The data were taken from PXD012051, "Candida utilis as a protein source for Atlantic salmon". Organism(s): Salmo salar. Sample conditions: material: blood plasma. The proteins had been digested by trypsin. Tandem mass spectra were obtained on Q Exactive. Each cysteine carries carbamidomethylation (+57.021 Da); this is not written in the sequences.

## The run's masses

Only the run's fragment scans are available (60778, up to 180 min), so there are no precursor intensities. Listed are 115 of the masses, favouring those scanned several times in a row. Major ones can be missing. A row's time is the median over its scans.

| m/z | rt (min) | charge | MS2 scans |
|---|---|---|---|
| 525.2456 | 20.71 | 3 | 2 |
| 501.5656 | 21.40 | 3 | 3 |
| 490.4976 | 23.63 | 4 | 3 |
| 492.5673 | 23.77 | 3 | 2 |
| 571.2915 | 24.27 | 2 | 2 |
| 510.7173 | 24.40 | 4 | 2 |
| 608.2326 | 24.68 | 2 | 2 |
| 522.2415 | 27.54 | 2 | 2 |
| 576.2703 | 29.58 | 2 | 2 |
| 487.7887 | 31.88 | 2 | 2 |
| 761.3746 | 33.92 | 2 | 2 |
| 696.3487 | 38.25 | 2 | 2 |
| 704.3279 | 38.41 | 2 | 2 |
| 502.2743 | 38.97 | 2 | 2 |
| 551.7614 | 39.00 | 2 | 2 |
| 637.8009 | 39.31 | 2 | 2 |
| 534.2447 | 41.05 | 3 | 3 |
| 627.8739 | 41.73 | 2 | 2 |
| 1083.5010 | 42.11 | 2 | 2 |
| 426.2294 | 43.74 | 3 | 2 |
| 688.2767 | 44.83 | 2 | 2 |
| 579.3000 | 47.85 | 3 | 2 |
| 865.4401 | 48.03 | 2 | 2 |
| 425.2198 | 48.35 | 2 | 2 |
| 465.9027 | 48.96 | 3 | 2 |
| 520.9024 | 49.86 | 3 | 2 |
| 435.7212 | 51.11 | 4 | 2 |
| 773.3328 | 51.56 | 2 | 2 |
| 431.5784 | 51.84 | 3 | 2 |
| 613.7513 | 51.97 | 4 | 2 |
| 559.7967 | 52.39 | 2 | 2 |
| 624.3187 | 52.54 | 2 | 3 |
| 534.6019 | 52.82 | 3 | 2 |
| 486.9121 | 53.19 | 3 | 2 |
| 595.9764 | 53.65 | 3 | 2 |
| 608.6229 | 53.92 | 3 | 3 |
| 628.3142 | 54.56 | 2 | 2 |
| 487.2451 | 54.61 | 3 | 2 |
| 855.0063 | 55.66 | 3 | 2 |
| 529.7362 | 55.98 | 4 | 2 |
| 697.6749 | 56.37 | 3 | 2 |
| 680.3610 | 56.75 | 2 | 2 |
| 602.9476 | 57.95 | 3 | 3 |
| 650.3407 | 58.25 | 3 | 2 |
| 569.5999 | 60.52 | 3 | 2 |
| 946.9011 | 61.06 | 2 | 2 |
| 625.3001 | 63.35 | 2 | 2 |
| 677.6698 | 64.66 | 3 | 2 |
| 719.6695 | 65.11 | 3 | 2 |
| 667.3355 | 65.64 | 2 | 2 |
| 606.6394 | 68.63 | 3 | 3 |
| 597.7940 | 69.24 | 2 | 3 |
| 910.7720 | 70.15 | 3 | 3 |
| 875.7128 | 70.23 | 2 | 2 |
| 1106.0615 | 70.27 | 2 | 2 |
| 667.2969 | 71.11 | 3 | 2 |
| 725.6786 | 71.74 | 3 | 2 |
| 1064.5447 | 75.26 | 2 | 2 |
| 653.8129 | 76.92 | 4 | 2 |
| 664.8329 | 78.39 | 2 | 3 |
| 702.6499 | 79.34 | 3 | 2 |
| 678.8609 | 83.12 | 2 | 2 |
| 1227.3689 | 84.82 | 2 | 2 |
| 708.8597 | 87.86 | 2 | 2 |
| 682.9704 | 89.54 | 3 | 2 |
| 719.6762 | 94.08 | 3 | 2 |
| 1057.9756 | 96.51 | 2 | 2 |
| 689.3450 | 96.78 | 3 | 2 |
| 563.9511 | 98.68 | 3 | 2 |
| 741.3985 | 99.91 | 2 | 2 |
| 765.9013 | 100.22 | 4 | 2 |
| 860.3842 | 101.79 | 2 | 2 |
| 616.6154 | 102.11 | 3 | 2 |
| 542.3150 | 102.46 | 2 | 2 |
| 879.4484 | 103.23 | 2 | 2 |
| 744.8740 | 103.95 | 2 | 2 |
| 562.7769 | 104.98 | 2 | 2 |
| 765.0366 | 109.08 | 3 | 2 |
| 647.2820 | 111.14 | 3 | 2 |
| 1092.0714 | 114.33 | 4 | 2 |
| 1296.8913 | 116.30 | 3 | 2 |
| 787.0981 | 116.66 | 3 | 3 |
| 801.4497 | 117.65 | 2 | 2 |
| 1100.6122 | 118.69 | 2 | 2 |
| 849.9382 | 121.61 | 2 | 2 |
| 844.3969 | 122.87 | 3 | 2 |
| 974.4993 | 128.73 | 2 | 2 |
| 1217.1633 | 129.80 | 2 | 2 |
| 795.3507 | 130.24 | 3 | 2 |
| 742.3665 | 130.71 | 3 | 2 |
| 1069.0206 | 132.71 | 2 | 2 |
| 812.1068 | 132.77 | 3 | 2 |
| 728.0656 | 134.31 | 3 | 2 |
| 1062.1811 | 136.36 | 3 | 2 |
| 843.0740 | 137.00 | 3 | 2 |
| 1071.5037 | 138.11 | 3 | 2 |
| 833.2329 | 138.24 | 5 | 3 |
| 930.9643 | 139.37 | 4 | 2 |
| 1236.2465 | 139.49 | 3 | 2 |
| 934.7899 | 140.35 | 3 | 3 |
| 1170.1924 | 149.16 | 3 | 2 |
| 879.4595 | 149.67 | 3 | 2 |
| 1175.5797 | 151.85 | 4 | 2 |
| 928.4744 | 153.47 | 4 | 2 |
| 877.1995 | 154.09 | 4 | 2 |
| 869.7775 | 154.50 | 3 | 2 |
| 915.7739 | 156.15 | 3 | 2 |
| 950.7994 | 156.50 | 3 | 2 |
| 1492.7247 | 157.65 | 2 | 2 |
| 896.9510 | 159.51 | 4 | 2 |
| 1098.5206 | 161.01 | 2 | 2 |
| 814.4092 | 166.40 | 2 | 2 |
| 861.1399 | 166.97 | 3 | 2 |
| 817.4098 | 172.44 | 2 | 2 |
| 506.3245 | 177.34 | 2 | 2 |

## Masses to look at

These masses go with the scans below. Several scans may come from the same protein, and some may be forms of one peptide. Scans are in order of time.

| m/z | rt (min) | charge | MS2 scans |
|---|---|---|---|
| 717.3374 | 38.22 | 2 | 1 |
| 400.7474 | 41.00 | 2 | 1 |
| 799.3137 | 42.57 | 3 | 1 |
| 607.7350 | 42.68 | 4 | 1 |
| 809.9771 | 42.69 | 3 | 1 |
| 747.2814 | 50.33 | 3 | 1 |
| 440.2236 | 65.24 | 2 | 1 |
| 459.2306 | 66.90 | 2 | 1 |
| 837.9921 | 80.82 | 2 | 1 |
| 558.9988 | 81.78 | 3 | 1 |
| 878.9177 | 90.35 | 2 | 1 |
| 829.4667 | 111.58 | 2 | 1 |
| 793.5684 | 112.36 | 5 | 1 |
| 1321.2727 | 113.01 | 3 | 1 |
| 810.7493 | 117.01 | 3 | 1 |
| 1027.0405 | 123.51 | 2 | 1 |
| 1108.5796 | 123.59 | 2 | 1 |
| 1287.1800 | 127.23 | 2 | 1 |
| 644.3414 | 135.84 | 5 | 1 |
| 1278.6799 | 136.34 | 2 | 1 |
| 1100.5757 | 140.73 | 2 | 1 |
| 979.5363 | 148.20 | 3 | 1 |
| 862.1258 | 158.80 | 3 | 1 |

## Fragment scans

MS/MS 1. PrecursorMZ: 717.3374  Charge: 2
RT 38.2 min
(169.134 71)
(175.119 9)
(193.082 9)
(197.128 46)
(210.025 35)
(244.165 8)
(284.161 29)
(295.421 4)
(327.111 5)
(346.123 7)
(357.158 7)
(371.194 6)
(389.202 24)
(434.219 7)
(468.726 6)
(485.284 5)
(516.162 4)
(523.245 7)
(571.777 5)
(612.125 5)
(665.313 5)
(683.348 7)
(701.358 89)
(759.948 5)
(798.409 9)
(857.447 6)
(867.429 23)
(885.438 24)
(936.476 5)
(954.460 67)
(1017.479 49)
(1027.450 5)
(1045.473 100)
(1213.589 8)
Best candidate: GTGIRTDPSCPVSS [99%]
Explained peaks: 1045.473 [b10]; 701.358 [b7]; 169.134 [PV-CO internal]; 1017.479 [a10]; 197.128 [PV internal]; 284.161 [PVS internal]; 885.438 [b9]; 389.202 [y4]; 867.429 [b9-H2O]; 193.082 [y2]; 798.409 [b8]; 523.245 [b10^2+]; 357.158 [CPV internal]; 434.219 [b9-H2O^2+]; 683.348 [b7-H2O]; 371.194 [y4-H2O]; 857.447 [a9]; 1027.450 [b10-H2O]; 485.284 [b5]

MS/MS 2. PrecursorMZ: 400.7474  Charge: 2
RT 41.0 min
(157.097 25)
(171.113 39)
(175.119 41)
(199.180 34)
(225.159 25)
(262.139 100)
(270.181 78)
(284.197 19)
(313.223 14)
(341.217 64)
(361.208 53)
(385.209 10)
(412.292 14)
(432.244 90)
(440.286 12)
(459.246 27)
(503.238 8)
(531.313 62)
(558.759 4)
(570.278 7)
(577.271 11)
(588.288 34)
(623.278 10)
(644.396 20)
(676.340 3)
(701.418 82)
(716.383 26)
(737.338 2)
Best candidate: VGLVAVDK [99%]
Explained peaks: 262.139 [y2]; 432.244 [y4]; 701.418 [y7]; 270.181 [b3]; 341.217 [GLVA internal]; 531.313 [y5]; 361.208 [y3]; 171.113 [GL internal]; 157.097 [b2]; 644.396 [y6]; 284.197 [LVA internal]; 412.292 [a5]; 440.286 [b5]; 385.209 [VAVD internal]

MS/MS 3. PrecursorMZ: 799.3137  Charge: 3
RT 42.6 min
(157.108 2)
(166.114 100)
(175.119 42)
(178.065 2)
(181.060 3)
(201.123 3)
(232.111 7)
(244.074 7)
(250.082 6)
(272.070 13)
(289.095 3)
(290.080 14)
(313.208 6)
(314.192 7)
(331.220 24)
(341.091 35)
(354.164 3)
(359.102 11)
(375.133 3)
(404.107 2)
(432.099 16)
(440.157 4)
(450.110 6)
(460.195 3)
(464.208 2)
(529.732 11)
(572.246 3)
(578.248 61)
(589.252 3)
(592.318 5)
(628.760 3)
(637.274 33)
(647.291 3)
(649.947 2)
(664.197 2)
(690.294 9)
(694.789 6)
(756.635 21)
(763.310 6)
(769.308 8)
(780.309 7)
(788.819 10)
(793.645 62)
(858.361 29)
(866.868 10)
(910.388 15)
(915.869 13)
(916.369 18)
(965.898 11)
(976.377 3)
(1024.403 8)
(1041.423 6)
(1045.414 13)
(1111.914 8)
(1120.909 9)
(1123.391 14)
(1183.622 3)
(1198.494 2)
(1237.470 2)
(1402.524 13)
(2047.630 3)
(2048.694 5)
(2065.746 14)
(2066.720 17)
Best candidate: ECCVDGMRDNTMGYTCDRR [99%]
Explained peaks: 166.114 [y2^2+]; 793.645 [precursor-NH3^3+]; 175.119 [y1]; 637.274 [y10^2+]; 858.361 [y14-NH3^2+]; 331.220 [y2]; 916.369 [y15-NH3^2+ 13C]; 432.099 [b3-H2O]; 910.388 [y7-NH3]; 290.080 [b2]; 1123.391 [b9]; 1045.414 [y17-NH3^2+]; 272.070 [b2-H2O]; 915.869 [y15-NH3^2+]; 529.732 [y8^2+]; 866.868 [y14^2+]; 690.294 [y5-NH3]; 314.192 [y2-NH3]; 450.110 [b3]; 313.208 [y2-H2O]; 694.789 [y11^2+]; 1041.423 [y8-NH3]; 2048.694 [b17-NH3]; 589.252 [y4-NH3]; 460.195 [DGMR internal]; 628.760 [y10-NH3^2+]; 375.133 [CVD internal]; 354.164 [y5^2+]; 157.108 [y1-H2O]; 464.208 [y7^2+]; 664.197 [b5]

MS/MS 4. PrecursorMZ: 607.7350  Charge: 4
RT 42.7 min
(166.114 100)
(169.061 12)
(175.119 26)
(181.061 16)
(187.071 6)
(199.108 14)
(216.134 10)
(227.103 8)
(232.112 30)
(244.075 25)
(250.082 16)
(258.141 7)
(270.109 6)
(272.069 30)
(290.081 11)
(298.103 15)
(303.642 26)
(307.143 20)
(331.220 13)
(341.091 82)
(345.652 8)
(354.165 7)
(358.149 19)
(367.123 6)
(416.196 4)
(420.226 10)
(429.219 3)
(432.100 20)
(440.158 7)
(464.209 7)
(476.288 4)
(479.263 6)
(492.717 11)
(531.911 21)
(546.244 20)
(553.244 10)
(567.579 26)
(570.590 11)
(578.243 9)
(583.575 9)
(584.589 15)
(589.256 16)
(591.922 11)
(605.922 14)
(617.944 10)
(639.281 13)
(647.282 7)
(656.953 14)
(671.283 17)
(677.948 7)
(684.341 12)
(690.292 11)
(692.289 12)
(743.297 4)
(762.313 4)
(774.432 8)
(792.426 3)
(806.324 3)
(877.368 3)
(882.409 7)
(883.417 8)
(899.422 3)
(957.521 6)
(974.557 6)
Against scan 3, the neutral mass is about 31.99 Da heavier. Shared peaks include scan 3's b2, y1, y2, y2^2+, y5^2+ and y7^2+.
Best candidate: ECCVDGM(+15.99)RDNTM(+15.99)GYTCDRR [90%]
Explained peaks: 166.114 [y2^2+]; 272.069 [b2-H2O]; 303.642 [y4^2+]; 175.119 [y1]; 432.100 [b3-H2O]; 589.256 [y4-NH3]; 331.220 [y2]; 690.292 [y5-NH3]; 290.081 [b2]; 345.652 [y5-NH3^2+]; 464.209 [y7^2+]; 354.165 [y5^2+]; 429.219 [y3-NH3]

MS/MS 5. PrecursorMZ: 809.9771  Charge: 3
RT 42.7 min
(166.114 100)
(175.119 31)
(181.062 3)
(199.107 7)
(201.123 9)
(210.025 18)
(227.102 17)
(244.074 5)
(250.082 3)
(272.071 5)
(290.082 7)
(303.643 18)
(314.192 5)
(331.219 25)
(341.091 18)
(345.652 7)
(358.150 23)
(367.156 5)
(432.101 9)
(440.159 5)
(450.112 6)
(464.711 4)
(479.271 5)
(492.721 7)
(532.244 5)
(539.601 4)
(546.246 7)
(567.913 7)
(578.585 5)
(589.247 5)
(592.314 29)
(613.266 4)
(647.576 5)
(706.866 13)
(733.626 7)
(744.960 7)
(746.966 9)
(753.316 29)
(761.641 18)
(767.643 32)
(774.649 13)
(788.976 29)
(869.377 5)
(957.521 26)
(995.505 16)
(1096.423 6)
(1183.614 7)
Same neutral mass as scan 4, at another charge and at about the same time. Shared peaks include that scan's b2, y1, y2, y2^2+ and y4^2+.
Best candidate: ECCVDGM(+15.99)RDNTM(+15.99)GYTCDRR [90%]
Explained peaks: 166.114 [y2^2+]; 175.119 [y1]; 331.219 [y2]; 303.643 [y4^2+]; 432.101 [b3-H2O]; 345.652 [y5-NH3^2+]; 290.082 [b2]; 450.112 [b3]; 272.071 [b2-H2O]; 589.247 [y4-NH3]; 314.192 [y2-NH3]

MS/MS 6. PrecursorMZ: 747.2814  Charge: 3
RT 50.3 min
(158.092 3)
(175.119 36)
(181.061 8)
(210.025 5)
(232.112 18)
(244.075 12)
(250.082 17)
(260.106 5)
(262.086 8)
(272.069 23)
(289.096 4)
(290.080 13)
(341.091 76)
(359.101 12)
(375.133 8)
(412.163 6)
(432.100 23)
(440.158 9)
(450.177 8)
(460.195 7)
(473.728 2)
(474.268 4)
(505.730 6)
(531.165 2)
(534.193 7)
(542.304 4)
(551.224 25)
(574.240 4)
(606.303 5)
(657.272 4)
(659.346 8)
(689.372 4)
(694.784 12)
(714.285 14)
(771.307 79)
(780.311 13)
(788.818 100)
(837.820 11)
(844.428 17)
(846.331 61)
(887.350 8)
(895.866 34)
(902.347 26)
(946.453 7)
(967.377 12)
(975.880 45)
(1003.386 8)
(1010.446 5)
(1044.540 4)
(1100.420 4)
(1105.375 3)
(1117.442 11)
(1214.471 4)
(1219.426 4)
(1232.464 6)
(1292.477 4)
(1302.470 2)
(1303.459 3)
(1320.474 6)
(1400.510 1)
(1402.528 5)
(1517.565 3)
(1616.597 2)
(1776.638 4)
Compared with scan 3, the neutral mass is about 156.10 Da lighter. Recurring here: scan 3's b2 and y1. Shifted by that mass, divided by the ion's charge: scan 3's y14^2+ to 788.818 (y13^2+ here).
Best candidate: ECCVDGMRDNTMGYTCDR [99%]
Explained peaks: 788.818 [y13^2+]; 771.307 [y6]; 846.331 [y14^2+]; 975.880 [y16^2+]; 175.119 [y1]; 895.866 [y15^2+]; 902.347 [y7]; 551.224 [y4]; 432.100 [b3-H2O]; 272.069 [b2-H2O]; 232.112 [CV-CO internal]; 714.285 [y5]; 780.311 [y13-NH3^2+]; 290.080 [b2]; 694.784 [y11^2+]; 837.820 [y14-NH3^2+]; 1117.442 [y9]; 450.177 [y3]; 375.133 [CVD internal]; 887.350 [y15-NH3^2+]; 1003.386 [y8]; 262.086 [a2]; 460.195 [DGMR internal]; 534.193 [y4-NH3]; 1320.474 [b11-H2O]; 1232.464 [y10]; 260.106 [CV internal]; 1219.426 [b10-H2O]; 1100.420 [y9-NH3]; 1105.375 [b9-H2O]; 158.092 [y1-NH3]; 531.165 [b4-H2O]

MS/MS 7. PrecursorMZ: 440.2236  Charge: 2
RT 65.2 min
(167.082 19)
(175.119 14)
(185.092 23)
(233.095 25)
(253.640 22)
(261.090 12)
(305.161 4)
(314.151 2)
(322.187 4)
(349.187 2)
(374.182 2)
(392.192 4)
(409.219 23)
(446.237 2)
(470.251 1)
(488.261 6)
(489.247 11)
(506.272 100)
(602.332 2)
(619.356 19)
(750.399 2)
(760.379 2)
Best candidate: EMLPSFR [99%]
Explained peaks: 506.272 [y4]; 233.095 [a2]; 185.092 [PS internal]; 409.219 [y3]; 253.640 [y4^2+]; 167.082 [PS-H2O internal]; 619.356 [y5]; 175.119 [y1]; 261.090 [b2]; 489.247 [y4-NH3]; 488.261 [y4-H2O]; 322.187 [y2]; 305.161 [y2-NH3]; 392.192 [y3-NH3]; 750.399 [y6]; 602.332 [y5-NH3]

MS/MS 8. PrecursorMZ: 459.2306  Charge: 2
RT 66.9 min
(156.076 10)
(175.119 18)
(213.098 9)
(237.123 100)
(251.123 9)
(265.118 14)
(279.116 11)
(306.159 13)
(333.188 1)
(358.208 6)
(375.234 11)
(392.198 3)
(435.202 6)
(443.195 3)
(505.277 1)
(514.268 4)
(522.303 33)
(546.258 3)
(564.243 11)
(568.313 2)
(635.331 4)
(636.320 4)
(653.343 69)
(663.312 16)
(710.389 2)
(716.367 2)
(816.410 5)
Best candidate: TYMFLSR [99%]
Explained peaks: 237.123 [a2]; 653.343 [y5]; 522.303 [y4]; 175.119 [y1]; 265.118 [b2]; 279.116 [MF internal]; 375.234 [y3]; 251.123 [MF-CO internal]; 358.208 [y3-NH3]; 816.410 [y6]; 636.320 [y5-NH3]; 635.331 [y5-H2O]; 392.198 [MFL internal]; 505.277 [y4-NH3]

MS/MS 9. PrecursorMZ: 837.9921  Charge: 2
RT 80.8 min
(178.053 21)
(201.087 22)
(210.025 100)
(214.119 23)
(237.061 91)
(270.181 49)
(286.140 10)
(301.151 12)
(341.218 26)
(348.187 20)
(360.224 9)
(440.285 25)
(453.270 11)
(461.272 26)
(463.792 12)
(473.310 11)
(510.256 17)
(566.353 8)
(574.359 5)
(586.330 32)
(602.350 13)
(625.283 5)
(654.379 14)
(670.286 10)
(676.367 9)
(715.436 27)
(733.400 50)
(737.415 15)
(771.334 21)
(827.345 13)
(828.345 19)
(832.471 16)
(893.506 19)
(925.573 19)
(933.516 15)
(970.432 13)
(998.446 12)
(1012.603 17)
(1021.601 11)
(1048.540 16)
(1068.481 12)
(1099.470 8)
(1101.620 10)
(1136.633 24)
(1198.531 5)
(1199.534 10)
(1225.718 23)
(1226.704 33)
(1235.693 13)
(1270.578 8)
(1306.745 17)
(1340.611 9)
Compared with scan 2, the neutral mass is about 874.49 Da heavier. Shared peaks include that scan's b3 and b5. Moved by the same mass: that scan's y2 to 1136.633 (y10 here), y3 to 1235.693 (y11 here), y4 to 1306.745 (y12 here).
Best candidate: VGLVAVDKGVYILNSK [99%]
Explained peaks: 270.181 [b3]; 461.272 [y4]; 341.218 [ILN internal]; 440.285 [b5]; 1136.633 [y10]; 348.187 [y3]; 893.506 [y8]; 1306.745 [y12]; 737.415 [y6]; 654.379 [b7]; 1235.693 [y11]; 301.151 [DKG internal]; 1021.601 [y9]; 286.140 [AVD internal]; 1101.620 [b11]; 574.359 [y5]

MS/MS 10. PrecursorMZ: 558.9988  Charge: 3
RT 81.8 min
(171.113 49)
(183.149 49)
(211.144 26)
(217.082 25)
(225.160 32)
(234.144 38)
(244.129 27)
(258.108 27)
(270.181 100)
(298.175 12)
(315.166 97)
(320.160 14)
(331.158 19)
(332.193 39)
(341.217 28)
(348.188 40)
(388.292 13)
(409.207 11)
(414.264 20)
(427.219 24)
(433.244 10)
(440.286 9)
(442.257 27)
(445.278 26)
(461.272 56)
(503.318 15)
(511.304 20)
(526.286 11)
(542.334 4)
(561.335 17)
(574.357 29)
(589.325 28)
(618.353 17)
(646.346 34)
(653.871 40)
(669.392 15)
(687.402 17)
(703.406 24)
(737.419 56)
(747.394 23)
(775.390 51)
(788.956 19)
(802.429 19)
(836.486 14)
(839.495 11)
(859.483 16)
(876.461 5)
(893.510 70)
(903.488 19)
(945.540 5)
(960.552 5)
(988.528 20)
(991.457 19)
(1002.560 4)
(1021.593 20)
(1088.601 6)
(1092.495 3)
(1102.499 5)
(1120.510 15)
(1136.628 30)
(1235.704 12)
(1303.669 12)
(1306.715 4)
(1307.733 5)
The same neutral mass as scan 9, at another charge. Shared peaks include scan 9's y3, y4, y5, y6, y8, y9, y10 and y11.
Best candidate: VGLVAVDKGVYILNSK [99%]
Explained peaks: 270.181 [b3]; 315.166 [LNS internal]; 893.510 [y8]; 461.272 [y4]; 737.419 [y6]; 348.188 [y3]; 653.871 [y12^2+]; 234.144 [y2]; 1136.628 [y10]; 574.357 [y5]; 341.217 [ILN internal]; 703.406 [y13^2+]; 1021.593 [y9]; 511.304 [y9^2+]; 331.158 [y3-NH3]; 618.353 [y11^2+]; 836.486 [y7]; 320.160 [GVY internal]; 1235.704 [y11]; 839.495 [b9]; 433.244 [GVYI internal]; 440.286 [b5]
Likely co-fragmented peptide: GTPLSEVEENLDLKK, charge 3, m/z 557.96; its peaks: 388.292 [y3]; 503.318 [y4]; 859.483 [y7]; 988.528 [y8]; 1303.669 [y11]

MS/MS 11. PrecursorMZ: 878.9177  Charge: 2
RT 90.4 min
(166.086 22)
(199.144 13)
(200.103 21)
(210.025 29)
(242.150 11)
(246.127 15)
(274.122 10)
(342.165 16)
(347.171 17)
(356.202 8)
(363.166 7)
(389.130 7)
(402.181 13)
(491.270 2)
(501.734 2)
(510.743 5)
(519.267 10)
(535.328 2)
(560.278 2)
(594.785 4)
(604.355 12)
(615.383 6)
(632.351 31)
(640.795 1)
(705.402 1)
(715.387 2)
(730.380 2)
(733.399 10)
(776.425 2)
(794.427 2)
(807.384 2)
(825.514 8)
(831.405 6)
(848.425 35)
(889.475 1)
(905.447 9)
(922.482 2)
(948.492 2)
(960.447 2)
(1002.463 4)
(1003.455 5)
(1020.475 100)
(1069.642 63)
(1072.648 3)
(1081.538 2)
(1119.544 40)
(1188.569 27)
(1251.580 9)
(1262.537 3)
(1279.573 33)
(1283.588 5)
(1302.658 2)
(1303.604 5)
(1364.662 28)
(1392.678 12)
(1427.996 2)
Best candidate: RAQYITDGDVCIQAF [99%]
Explained peaks: 1020.475 [b9]; 1119.544 [b10]; 848.425 [b7]; 1279.573 [b11]; 632.351 [b5]; 166.086 [y1]; 200.103 [AQ internal]; 347.171 [y3-H2O]; 246.127 [CI-CO internal]; 402.181 [CIQ internal]; 604.355 [a5]; 242.150 [IQ internal]; 274.122 [CI internal]; 519.267 [b4]; 733.399 [b6]; 1251.580 [a11]; 905.447 [b8]; 356.202 [b3]; 363.166 [AQY internal]; 389.130 [TDGD internal]; 831.405 [b7-NH3]; 1003.455 [b9-NH3]; 510.743 [b9^2+]; 1002.463 [b9-H2O]; 1262.537 [b11-NH3]; 560.278 [b10^2+]; 491.270 [a4]; 501.734 [b9-H2O^2+]; 715.387 [b6-H2O]; 705.402 [a6]

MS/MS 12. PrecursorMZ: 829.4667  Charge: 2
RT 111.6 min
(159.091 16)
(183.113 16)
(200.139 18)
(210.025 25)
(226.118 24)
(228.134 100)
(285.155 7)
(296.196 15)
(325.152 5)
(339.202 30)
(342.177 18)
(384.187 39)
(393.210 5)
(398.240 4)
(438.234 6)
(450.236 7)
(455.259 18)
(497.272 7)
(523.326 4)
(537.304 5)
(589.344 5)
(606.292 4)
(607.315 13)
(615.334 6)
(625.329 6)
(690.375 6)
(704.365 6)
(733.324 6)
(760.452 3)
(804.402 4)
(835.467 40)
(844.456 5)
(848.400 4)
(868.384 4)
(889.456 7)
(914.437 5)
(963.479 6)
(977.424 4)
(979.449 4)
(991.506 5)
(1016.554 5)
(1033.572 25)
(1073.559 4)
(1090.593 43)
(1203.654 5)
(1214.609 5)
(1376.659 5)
Best candidate: INLNLGPTPIQIHDL [95%]; alternatively INNLLGPTPIQIHDL [5%]
The peaks leave doubt about the order of one residue pair.
Explained peaks for the leading candidate: 228.134 [b2]; 1090.593 [y10]; 835.467 [y7]; 384.187 [y3]; 339.202 [PIQ internal]; 1033.572 [y9]; 455.259 [b4]; 200.139 [a2]; 342.177 [NLN internal]; 607.315 [y5-H2O]; 285.155 [NLG internal]; 497.272 [y4]; 625.329 [y5]; 438.234 [b4-NH3]; 589.344 [PIQIH internal]; 537.304 [PTPIQ internal]; 1073.559 [y10-NH3]; 398.240 [LNLG internal]

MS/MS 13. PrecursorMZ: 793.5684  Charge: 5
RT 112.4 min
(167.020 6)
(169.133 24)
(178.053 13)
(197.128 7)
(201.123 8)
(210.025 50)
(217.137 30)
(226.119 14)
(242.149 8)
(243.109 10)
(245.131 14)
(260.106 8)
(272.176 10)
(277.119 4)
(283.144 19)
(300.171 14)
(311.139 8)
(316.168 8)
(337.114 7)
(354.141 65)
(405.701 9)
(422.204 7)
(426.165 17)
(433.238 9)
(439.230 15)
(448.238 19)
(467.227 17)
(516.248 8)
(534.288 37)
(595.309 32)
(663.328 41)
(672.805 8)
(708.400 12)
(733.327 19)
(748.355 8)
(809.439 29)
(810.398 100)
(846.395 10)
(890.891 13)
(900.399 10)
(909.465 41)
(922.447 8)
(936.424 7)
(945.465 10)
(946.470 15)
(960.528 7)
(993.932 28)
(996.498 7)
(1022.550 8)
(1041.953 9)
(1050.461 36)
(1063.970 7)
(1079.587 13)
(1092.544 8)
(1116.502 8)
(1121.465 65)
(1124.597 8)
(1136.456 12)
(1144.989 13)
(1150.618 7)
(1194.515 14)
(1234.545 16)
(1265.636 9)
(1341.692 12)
Best candidate: IWDTIEKHDTGCTAGGGADNMGVFYDAGLVFETNTAK with an M+2 precursor [80%]; alternatively IWDTIEKHDTGCTAGGGADN(+0.98)MGVFYDAGLVFETNTAK with an M+1 precursor [5%]
Deamidation and a 13C precursor both add about 1 Da.
Explained peaks for the leading candidate: 810.398 [y7]; 354.141 [HDT internal]; 909.465 [y8]; 663.328 [y6]; 534.288 [y5]; 1050.461 [b20^2+]; 426.165 [FYD internal]; 467.227 [GVFY internal]; 300.171 [b2]; 1079.587 [y10]; 243.109 [AGGG internal]; 272.176 [a2]; 900.399 [b17^2+]; 433.238 [y4]; 405.701 [y7^2+]; 1265.636 [y12]; 1041.953 [b20-NH3^2+]; 516.248 [b4]; 201.123 [y2-NH3]; 1022.550 [y9]; 242.149 [AGL internal]; 1150.618 [y11]

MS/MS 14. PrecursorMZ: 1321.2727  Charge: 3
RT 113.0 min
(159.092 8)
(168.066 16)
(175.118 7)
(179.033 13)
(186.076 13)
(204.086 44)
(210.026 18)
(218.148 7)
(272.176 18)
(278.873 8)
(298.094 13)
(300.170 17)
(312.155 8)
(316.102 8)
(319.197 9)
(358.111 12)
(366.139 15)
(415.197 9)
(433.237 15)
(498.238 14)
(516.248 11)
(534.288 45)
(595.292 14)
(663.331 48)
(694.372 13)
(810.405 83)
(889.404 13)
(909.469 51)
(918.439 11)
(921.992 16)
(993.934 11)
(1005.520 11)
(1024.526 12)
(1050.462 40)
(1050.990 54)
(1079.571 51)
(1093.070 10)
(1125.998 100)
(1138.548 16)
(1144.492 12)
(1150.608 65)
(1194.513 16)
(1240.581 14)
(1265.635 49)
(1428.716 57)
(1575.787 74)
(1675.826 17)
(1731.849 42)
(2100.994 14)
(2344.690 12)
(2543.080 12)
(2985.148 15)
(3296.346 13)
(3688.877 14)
Best candidate: IWDTIEKHDTGCTAGGGADNMGVFYDAGLVFETNTAK [99%]
Explained peaks: 810.405 [y7]; 1575.787 [y14]; 1150.608 [y11]; 1428.716 [y13]; 909.469 [y8]; 1079.571 [y10]; 1265.635 [y12]; 663.331 [y6]; 534.288 [y5]; 1731.849 [y16]; 1050.462 [b20^2+]; 272.176 [a2]; 300.170 [b2]; 1138.548 [b9]; 433.237 [y4]; 498.238 [b4-H2O]; 1144.492 [b22^2+]; 1005.520 [b8-H2O]; 516.248 [b4]; 319.197 [y3]; 415.197 [b3]; 159.092 [W immonium]; 218.148 [y2]

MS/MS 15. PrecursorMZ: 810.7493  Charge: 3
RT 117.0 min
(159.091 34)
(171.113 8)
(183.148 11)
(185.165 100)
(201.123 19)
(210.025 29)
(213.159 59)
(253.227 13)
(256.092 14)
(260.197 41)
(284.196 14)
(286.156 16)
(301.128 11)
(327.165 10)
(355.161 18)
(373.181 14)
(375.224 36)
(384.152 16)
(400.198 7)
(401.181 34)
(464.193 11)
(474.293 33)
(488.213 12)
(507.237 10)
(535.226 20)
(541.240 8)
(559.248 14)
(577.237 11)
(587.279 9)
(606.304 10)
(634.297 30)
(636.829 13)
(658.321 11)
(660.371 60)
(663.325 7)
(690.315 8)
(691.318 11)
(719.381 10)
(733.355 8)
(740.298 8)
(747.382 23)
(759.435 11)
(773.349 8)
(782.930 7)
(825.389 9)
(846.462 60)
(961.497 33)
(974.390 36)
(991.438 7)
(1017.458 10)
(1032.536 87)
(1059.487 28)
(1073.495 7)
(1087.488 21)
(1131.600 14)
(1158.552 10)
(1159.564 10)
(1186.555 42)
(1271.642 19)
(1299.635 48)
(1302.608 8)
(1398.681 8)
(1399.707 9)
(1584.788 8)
Best candidate: IVAYYHVGAD(-18.01)DLVADSVWVDIK [45%]; alternatively IVAYYHVGADD(-18.01)LVADSVWVDIK [45%]
The fragments leave the site open.
Explained peaks for the leading candidate: 185.165 [a2]; 1032.536 [y9]; 660.371 [y5]; 213.159 [b2]; 1299.635 [b12]; 1186.555 [b11]; 260.197 [y2]; 375.224 [y3]; 159.091 [W immonium]; 401.181 [WVD internal]; 474.293 [y4]; 961.497 [y8]; 747.382 [b6]; 535.226 [AYYH internal]; 1271.642 [a12]; 286.156 [VW internal]; 284.196 [b3]; 1131.600 [y10]; 488.213 [DSVW internal]; 301.128 [YH internal]; 464.193 [YYH internal]; 759.435 [y6]; 1159.564 [a11 13C]; 1158.552 [a11]; 171.113 [VA internal]; 400.198 [YHV internal]

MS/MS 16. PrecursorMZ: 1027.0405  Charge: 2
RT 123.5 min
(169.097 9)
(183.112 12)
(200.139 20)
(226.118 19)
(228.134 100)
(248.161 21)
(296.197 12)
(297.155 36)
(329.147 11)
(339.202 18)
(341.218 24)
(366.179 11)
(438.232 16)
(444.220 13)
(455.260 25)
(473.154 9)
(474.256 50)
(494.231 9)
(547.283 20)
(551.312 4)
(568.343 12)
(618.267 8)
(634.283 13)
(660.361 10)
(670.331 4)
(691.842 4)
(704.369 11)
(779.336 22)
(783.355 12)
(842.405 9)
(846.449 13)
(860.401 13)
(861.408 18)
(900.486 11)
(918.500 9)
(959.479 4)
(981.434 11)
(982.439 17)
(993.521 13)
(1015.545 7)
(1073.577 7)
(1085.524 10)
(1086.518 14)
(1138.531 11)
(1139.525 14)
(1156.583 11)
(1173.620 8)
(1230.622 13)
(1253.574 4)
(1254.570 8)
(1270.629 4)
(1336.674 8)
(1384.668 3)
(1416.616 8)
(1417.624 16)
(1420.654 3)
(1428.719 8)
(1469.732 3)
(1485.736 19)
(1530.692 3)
Relative to scan 12, the neutral mass is about 395.15 Da heavier. Recurring here: that scan's b2 and b4. Shifted by that mass: that scan's y3 to 779.336 (y6 here), y7 to 1230.622 (y10 here), y9 to 1428.719 (y12 here), y10 to 1485.736 (y13 here).
Best candidate: INLNLGPTPIQIHDLTYM [90%]
Explained peaks: 228.134 [b2]; 455.260 [b4]; 341.218 [b3]; 779.336 [y6]; 200.139 [a2]; 1485.736 [y13]; 339.202 [PIQ internal]; 438.232 [b4-NH3]; 1230.622 [y10]; 568.343 [b5]; 704.369 [PIQIHD internal]; 366.179 [IHD internal]; 494.231 [QIHD internal]; 1428.719 [y12]; 551.312 [b5-NH3]

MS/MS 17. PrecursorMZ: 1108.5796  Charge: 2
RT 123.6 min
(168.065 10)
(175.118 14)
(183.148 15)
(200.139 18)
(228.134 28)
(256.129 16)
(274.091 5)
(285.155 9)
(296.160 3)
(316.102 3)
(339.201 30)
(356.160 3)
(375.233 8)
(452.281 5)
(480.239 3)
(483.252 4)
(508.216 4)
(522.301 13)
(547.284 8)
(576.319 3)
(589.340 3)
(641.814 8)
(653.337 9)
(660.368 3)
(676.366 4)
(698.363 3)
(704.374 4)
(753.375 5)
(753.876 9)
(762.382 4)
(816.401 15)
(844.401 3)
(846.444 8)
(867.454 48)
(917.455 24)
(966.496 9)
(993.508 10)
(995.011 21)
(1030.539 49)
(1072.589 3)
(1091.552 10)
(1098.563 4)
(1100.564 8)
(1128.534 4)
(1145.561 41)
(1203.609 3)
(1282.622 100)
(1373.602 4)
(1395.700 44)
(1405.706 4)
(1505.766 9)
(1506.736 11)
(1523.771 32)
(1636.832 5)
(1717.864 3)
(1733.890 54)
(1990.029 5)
Compared with scan 8, this peptide measures about 1298.70 Da heavier. The peaks in common include that scan's y1, y3, y4, y5 and y6.
Best candidate: NLGPTPIQIHDLTYMFLSR [99%]
Explained peaks: 1282.622 [y10]; 1733.890 [y14]; 1030.539 [y8]; 867.454 [y14^2+]; 1395.700 [y11]; 1145.561 [y9]; 1523.771 [y12]; 339.201 [PIQ internal]; 228.134 [b2]; 917.455 [y7]; 995.011 [y17^2+]; 200.139 [a2]; 256.129 [GPT internal]; 816.401 [y6]; 175.118 [y1]; 522.301 [y4]; 1506.736 [y12-NH3]; 285.155 [b3]; 753.876 [y12-NH3^2+]; 653.337 [y5]; 1505.766 [y12-H2O]; 966.496 [y16^2+]; 641.814 [y10^2+]; 375.233 [y3]; 1636.832 [y13]; 452.281 [PIQI internal]; 753.375 [y12-H2O^2+]; 762.382 [y12^2+]; 704.374 [PIQIHD internal]; 676.366 [b7-NH3]; 1128.534 [y9-NH3]; 483.252 [b5]; 589.340 [PIQIH internal]; 296.160 [PTP internal]; 698.363 [y11^2+]

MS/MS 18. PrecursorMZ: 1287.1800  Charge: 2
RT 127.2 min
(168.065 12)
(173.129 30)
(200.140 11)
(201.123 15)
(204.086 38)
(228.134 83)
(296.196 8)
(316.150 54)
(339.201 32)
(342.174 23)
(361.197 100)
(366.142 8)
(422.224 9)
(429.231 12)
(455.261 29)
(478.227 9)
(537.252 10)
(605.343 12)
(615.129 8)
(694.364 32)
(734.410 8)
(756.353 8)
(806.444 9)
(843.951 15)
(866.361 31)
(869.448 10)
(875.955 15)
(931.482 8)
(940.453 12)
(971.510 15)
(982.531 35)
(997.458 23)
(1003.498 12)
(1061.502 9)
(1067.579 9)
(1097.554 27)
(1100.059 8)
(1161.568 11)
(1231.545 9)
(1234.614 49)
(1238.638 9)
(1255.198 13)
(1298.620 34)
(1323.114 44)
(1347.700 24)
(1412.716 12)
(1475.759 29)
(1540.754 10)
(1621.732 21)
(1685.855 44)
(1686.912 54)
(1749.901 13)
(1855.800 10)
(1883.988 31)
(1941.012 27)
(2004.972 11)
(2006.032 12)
Compared with scan 16, the neutral mass is about 520.28 Da heavier. Shared peaks include scan 16's b2 and b4. Shifted by that mass: scan 16's y13 to 2006.032 (y17 here).
Best candidate: INLNLGPTPIQ(+0.98)IHDLTYM(+15.99)FLSR [60%]; alternatively INLNLGPTPIQIHDLTYM(+15.99)FLSR with an M+1 precursor [15%]
Deamidation and a 13C precursor both add about 1 Da.
Explained peaks for the leading candidate: 228.134 [b2]; 982.531 [y8-CH4SO]; 1298.620 [y10]; 455.261 [b4]; 1347.700 [y11-CH4SO]; 843.951 [y14-CH4SO^2+]; 971.510 [y17-CH4SO^2+]; 875.955 [y14^2+]; 605.343 [y5-CH4SO]; 2006.032 [y17]; 1003.498 [y17^2+]; 1161.568 [y9]; 200.140 [a2]; 1540.754 [y12]; 869.448 [y7-CH4SO]; 806.444 [b8-NH3]; 1100.059 [b19^2+]

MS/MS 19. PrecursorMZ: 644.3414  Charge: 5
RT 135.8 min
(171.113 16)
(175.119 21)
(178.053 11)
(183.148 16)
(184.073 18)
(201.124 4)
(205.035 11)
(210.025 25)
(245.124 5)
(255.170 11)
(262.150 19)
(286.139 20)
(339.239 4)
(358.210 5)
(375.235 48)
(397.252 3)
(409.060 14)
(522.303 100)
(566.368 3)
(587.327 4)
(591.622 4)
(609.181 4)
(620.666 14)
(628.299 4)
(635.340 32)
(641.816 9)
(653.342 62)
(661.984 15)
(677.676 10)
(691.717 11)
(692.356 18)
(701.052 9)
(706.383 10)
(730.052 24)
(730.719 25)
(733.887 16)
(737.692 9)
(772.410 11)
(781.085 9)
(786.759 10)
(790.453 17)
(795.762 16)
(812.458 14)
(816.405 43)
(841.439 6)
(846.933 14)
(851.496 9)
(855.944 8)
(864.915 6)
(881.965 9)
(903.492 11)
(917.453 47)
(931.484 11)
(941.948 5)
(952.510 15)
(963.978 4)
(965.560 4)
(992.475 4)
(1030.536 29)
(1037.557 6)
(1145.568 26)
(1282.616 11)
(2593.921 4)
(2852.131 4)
Best candidate: unassigned

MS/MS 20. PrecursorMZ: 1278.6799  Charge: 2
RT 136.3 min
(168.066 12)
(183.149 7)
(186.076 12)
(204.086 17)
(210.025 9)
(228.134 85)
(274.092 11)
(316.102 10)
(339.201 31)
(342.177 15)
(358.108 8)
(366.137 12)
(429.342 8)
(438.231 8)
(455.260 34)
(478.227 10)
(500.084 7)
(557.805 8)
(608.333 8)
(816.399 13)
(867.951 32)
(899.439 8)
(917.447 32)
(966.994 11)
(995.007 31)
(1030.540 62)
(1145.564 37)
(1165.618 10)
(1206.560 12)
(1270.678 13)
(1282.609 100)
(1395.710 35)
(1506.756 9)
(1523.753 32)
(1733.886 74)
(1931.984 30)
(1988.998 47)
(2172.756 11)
Against scan 17, the neutral mass is about 340.20 Da heavier. The peaks in common include that scan's y7, y8, y9, y10, y11, y12, y14 and y17^2+.
Best candidate: INLNLGPTPIQIHDLTYMFLSR [99%]
Explained peaks: 1282.609 [y10]; 228.134 [b2]; 1733.886 [y14]; 1030.540 [y8]; 1988.998 [y17]; 1145.564 [y9]; 1395.710 [y11]; 455.260 [b4]; 1523.753 [y12]; 917.447 [y7]; 339.201 [PIQ internal]; 995.007 [y17^2+]; 1931.984 [y16]; 342.177 [NLN internal]; 816.399 [y6]; 1506.756 [y12-NH3]; 899.439 [y7-H2O]; 608.333 [b6-NH3]; 438.231 [b4-NH3]

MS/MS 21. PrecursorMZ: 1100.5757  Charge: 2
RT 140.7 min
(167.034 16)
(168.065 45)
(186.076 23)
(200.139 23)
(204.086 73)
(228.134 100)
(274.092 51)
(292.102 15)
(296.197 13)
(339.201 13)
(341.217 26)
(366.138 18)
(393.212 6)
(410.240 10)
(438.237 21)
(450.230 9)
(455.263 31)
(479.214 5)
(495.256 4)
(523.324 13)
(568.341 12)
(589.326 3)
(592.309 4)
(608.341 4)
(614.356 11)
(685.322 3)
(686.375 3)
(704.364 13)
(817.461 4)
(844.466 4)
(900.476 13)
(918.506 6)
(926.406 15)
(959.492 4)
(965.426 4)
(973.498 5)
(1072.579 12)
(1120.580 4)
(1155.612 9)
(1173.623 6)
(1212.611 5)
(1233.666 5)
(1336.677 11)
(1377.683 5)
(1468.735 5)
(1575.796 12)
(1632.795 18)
Against scan 16, this peptide measures about 147.07 Da heavier. Recurring here: that scan's b2, b3, b4 and b5. Shifted by that mass: scan 16's y6 to 926.406 (y7 here), y10 to 1377.683 (y11 here), y12 to 1575.796 (y13 here), y13 to 1632.795 (y14 here).
Best candidate: INLNLGPTPIQIHDLTYMF [90%]
Explained peaks: 228.134 [b2]; 455.263 [b4]; 341.217 [b3]; 200.139 [a2]; 438.237 [b4-NH3]; 1632.795 [y14]; 926.406 [y7]; 339.201 [PIQ internal]; 568.341 [b5]; 1575.796 [y13]; 1377.683 [y11]; 608.341 [b6-NH3]

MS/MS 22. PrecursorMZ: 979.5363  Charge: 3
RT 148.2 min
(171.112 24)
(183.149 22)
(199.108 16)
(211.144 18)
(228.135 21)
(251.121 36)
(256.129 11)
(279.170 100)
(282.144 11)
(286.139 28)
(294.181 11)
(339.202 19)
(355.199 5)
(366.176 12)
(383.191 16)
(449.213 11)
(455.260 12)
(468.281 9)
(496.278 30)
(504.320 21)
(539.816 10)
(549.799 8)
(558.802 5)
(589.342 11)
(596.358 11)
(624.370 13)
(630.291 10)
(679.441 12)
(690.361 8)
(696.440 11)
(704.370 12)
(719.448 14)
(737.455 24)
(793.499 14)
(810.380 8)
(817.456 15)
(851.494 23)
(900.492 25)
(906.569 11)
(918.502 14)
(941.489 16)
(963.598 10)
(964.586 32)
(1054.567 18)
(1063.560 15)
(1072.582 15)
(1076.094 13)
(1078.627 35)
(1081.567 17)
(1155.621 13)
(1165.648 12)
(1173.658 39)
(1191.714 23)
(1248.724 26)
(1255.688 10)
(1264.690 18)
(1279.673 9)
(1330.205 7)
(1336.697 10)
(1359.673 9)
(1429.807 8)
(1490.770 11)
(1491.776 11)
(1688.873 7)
Best candidate: IGDPIKINLNLGPTPIQIHDLTYMFL [99%]
Explained peaks: 279.170 [y2]; 1173.658 [b22-H2O^2+]; 1078.627 [b10]; 964.586 [b9]; 496.278 [b5]; 286.139 [b3]; 1248.724 [b12]; 171.112 [b2]; 737.455 [b7]; 851.494 [b8]; 1191.714 [b11]; 183.149 [PI-CO internal]; 228.135 [IN internal]; 339.202 [PIQ internal]; 211.144 [PI internal]; 383.191 [b4]; 199.108 [PT internal]; 719.448 [b7-H2O]; 624.370 [b6]; 704.370 [PIQIHD internal]; 366.176 [IHD internal]; 455.260 [INLN internal]; 1491.776 [y12 13C]; 1490.770 [y12]; 589.342 [PIQIH internal]; 596.358 [b11^2+]; 256.129 [GPT internal]; 539.816 [b10^2+]; 1255.688 [b23-NH3^2+]; 468.281 [a5]; 1429.807 [b14-NH3]; 1688.873 [y14]; 355.199 [a4]

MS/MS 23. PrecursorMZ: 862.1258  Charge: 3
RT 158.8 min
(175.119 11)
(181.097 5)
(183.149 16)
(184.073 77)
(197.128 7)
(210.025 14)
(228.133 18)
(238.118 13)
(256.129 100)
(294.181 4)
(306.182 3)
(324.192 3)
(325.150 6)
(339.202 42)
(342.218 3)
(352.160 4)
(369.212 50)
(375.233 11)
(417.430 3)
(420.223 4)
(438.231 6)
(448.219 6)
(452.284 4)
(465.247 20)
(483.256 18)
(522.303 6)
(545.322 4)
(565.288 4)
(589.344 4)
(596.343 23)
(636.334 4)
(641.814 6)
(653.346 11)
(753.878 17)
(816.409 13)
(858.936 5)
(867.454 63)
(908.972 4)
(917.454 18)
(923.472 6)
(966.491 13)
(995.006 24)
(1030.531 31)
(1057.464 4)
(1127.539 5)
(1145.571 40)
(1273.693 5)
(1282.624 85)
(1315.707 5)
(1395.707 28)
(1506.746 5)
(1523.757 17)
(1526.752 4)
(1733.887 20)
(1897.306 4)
Against scan 20, the neutral mass is about 28.01 Da heavier. Shared peaks include scan 20's y7, y8, y9, y10, y11, y12, y14 and y17^2+.
Best candidate: (+27.99)-INLNLGPTPIQIHDLTYMFLSR [85%]
Explained peaks: 256.129 [b2]; 1282.624 [y10]; 867.454 [y14^2+]; 369.212 [b3]; 339.202 [PIQ internal]; 1145.571 [y9]; 1030.531 [y8]; 1395.707 [y11]; 995.006 [y17^2+]; 596.343 [b5]; 1733.887 [y14]; 465.247 [b4-H2O]; 917.454 [y7]; 483.256 [b4]; 228.133 [a2]; 1523.757 [y12]; 753.878 [y12-NH3^2+]; 238.118 [b2-H2O]; 816.409 [y6]; 966.491 [y16^2+]; 653.346 [y5]; 175.119 [y1]; 375.233 [y3]; 522.303 [y4]; 641.814 [y10^2+]; 1506.746 [y12-NH3]; 1127.539 [y9-H2O]; 858.936 [y14-NH3^2+]; 452.284 [PIQI internal]; 908.972 [y15-H2O^2+]; 636.334 [b6-NH3]; 589.344 [PIQIH internal]

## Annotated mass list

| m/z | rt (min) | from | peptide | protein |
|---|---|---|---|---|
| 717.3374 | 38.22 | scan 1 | GTGIRTDPSCPVSS | Complement C3 (A0A1S3QRL5) |
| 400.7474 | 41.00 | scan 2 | VGLVAVDK | Complement C3 (A0A1S3QRL5) |
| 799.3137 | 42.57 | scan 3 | ECCVDGMRDNTMGYTCDRR | Complement C3 (A0A1S3QRL5) |
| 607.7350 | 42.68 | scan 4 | ECCVDGM(+15.99)RDNTM(+15.99)GYTCDRR | Complement C3 (A0A1S3QRL5) |
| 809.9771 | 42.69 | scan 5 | ECCVDGM(+15.99)RDNTM(+15.99)GYTCDRR | Complement C3 (A0A1S3QRL5) |
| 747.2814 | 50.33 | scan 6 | ECCVDGMRDNTMGYTCDR | Complement C3 (A0A1S3QRL5) |
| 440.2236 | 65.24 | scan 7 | EMLPSFR | Complement C3 (A0A1S3QRL5) |
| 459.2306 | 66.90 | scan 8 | TYMFLSR | Complement C3 (A0A1S3QRL5) |
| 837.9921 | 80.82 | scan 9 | VGLVAVDKGVYILNSK | Complement C3 (A0A1S3QRL5) |
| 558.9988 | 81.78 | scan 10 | VGLVAVDKGVYILNSK | Complement C3 (A0A1S3QRL5) |
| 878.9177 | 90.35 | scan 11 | RAQYITDGDVCIQAF | Complement C3 (A0A1S3QRL5) |
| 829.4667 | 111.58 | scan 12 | INLNLGPTPIQIHDL | Complement C3 (A0A1S3QRL5) |
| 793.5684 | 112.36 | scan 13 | IWDTIEKHDTGCTAGGGADNMGVFYDAGLVFETNTAK with an M+2 precursor (uncertain) | Complement C3 (A0A1S3QRL5) |
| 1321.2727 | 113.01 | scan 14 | IWDTIEKHDTGCTAGGGADNMGVFYDAGLVFETNTAK | Complement C3 (A0A1S3QRL5) |
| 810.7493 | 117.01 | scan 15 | IVAYYHVGAD(-18.01)DLVADSVWVDIK (site uncertain) | Complement C3 (A0A1S3QRL5) |
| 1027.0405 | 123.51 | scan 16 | INLNLGPTPIQIHDLTYM | Complement C3 (A0A1S3QRL5) |
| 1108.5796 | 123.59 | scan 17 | NLGPTPIQIHDLTYMFLSR | Complement C3 (A0A1S3QRL5) |
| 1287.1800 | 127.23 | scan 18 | INLNLGPTPIQ(+0.98)IHDLTYM(+15.99)FLSR (uncertain) | Complement C3 (A0A1S3QRL5), if the peptide is right |
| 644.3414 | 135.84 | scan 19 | unknown | - |
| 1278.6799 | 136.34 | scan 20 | INLNLGPTPIQIHDLTYMFLSR | Complement C3 (A0A1S3QRL5) |
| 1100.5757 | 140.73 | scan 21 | INLNLGPTPIQIHDLTYMF | Complement C3 (A0A1S3QRL5) |
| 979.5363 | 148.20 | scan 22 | IGDPIKINLNLGPTPIQIHDLTYMFL | Complement C3 (A0A1S3QRL5) |
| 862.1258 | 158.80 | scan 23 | (+27.99)-INLNLGPTPIQIHDLTYMFLSR | Complement C3 (A0A1S3QRL5) |

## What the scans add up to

- Scans 1, 2, 3, 4, 5, 6, 7, 8, 9, 10, 11, 12, 13, 14, 15, 16, 17, 20, 21, 22 and 23: 16 peptides of Complement C3 (LOC106595495, A0A1S3QRL5). These scans cover residues 477-504, 530-558, 594-609, 617-667 and 692-724 of its 1664 residues. Scan 18 may belong here too.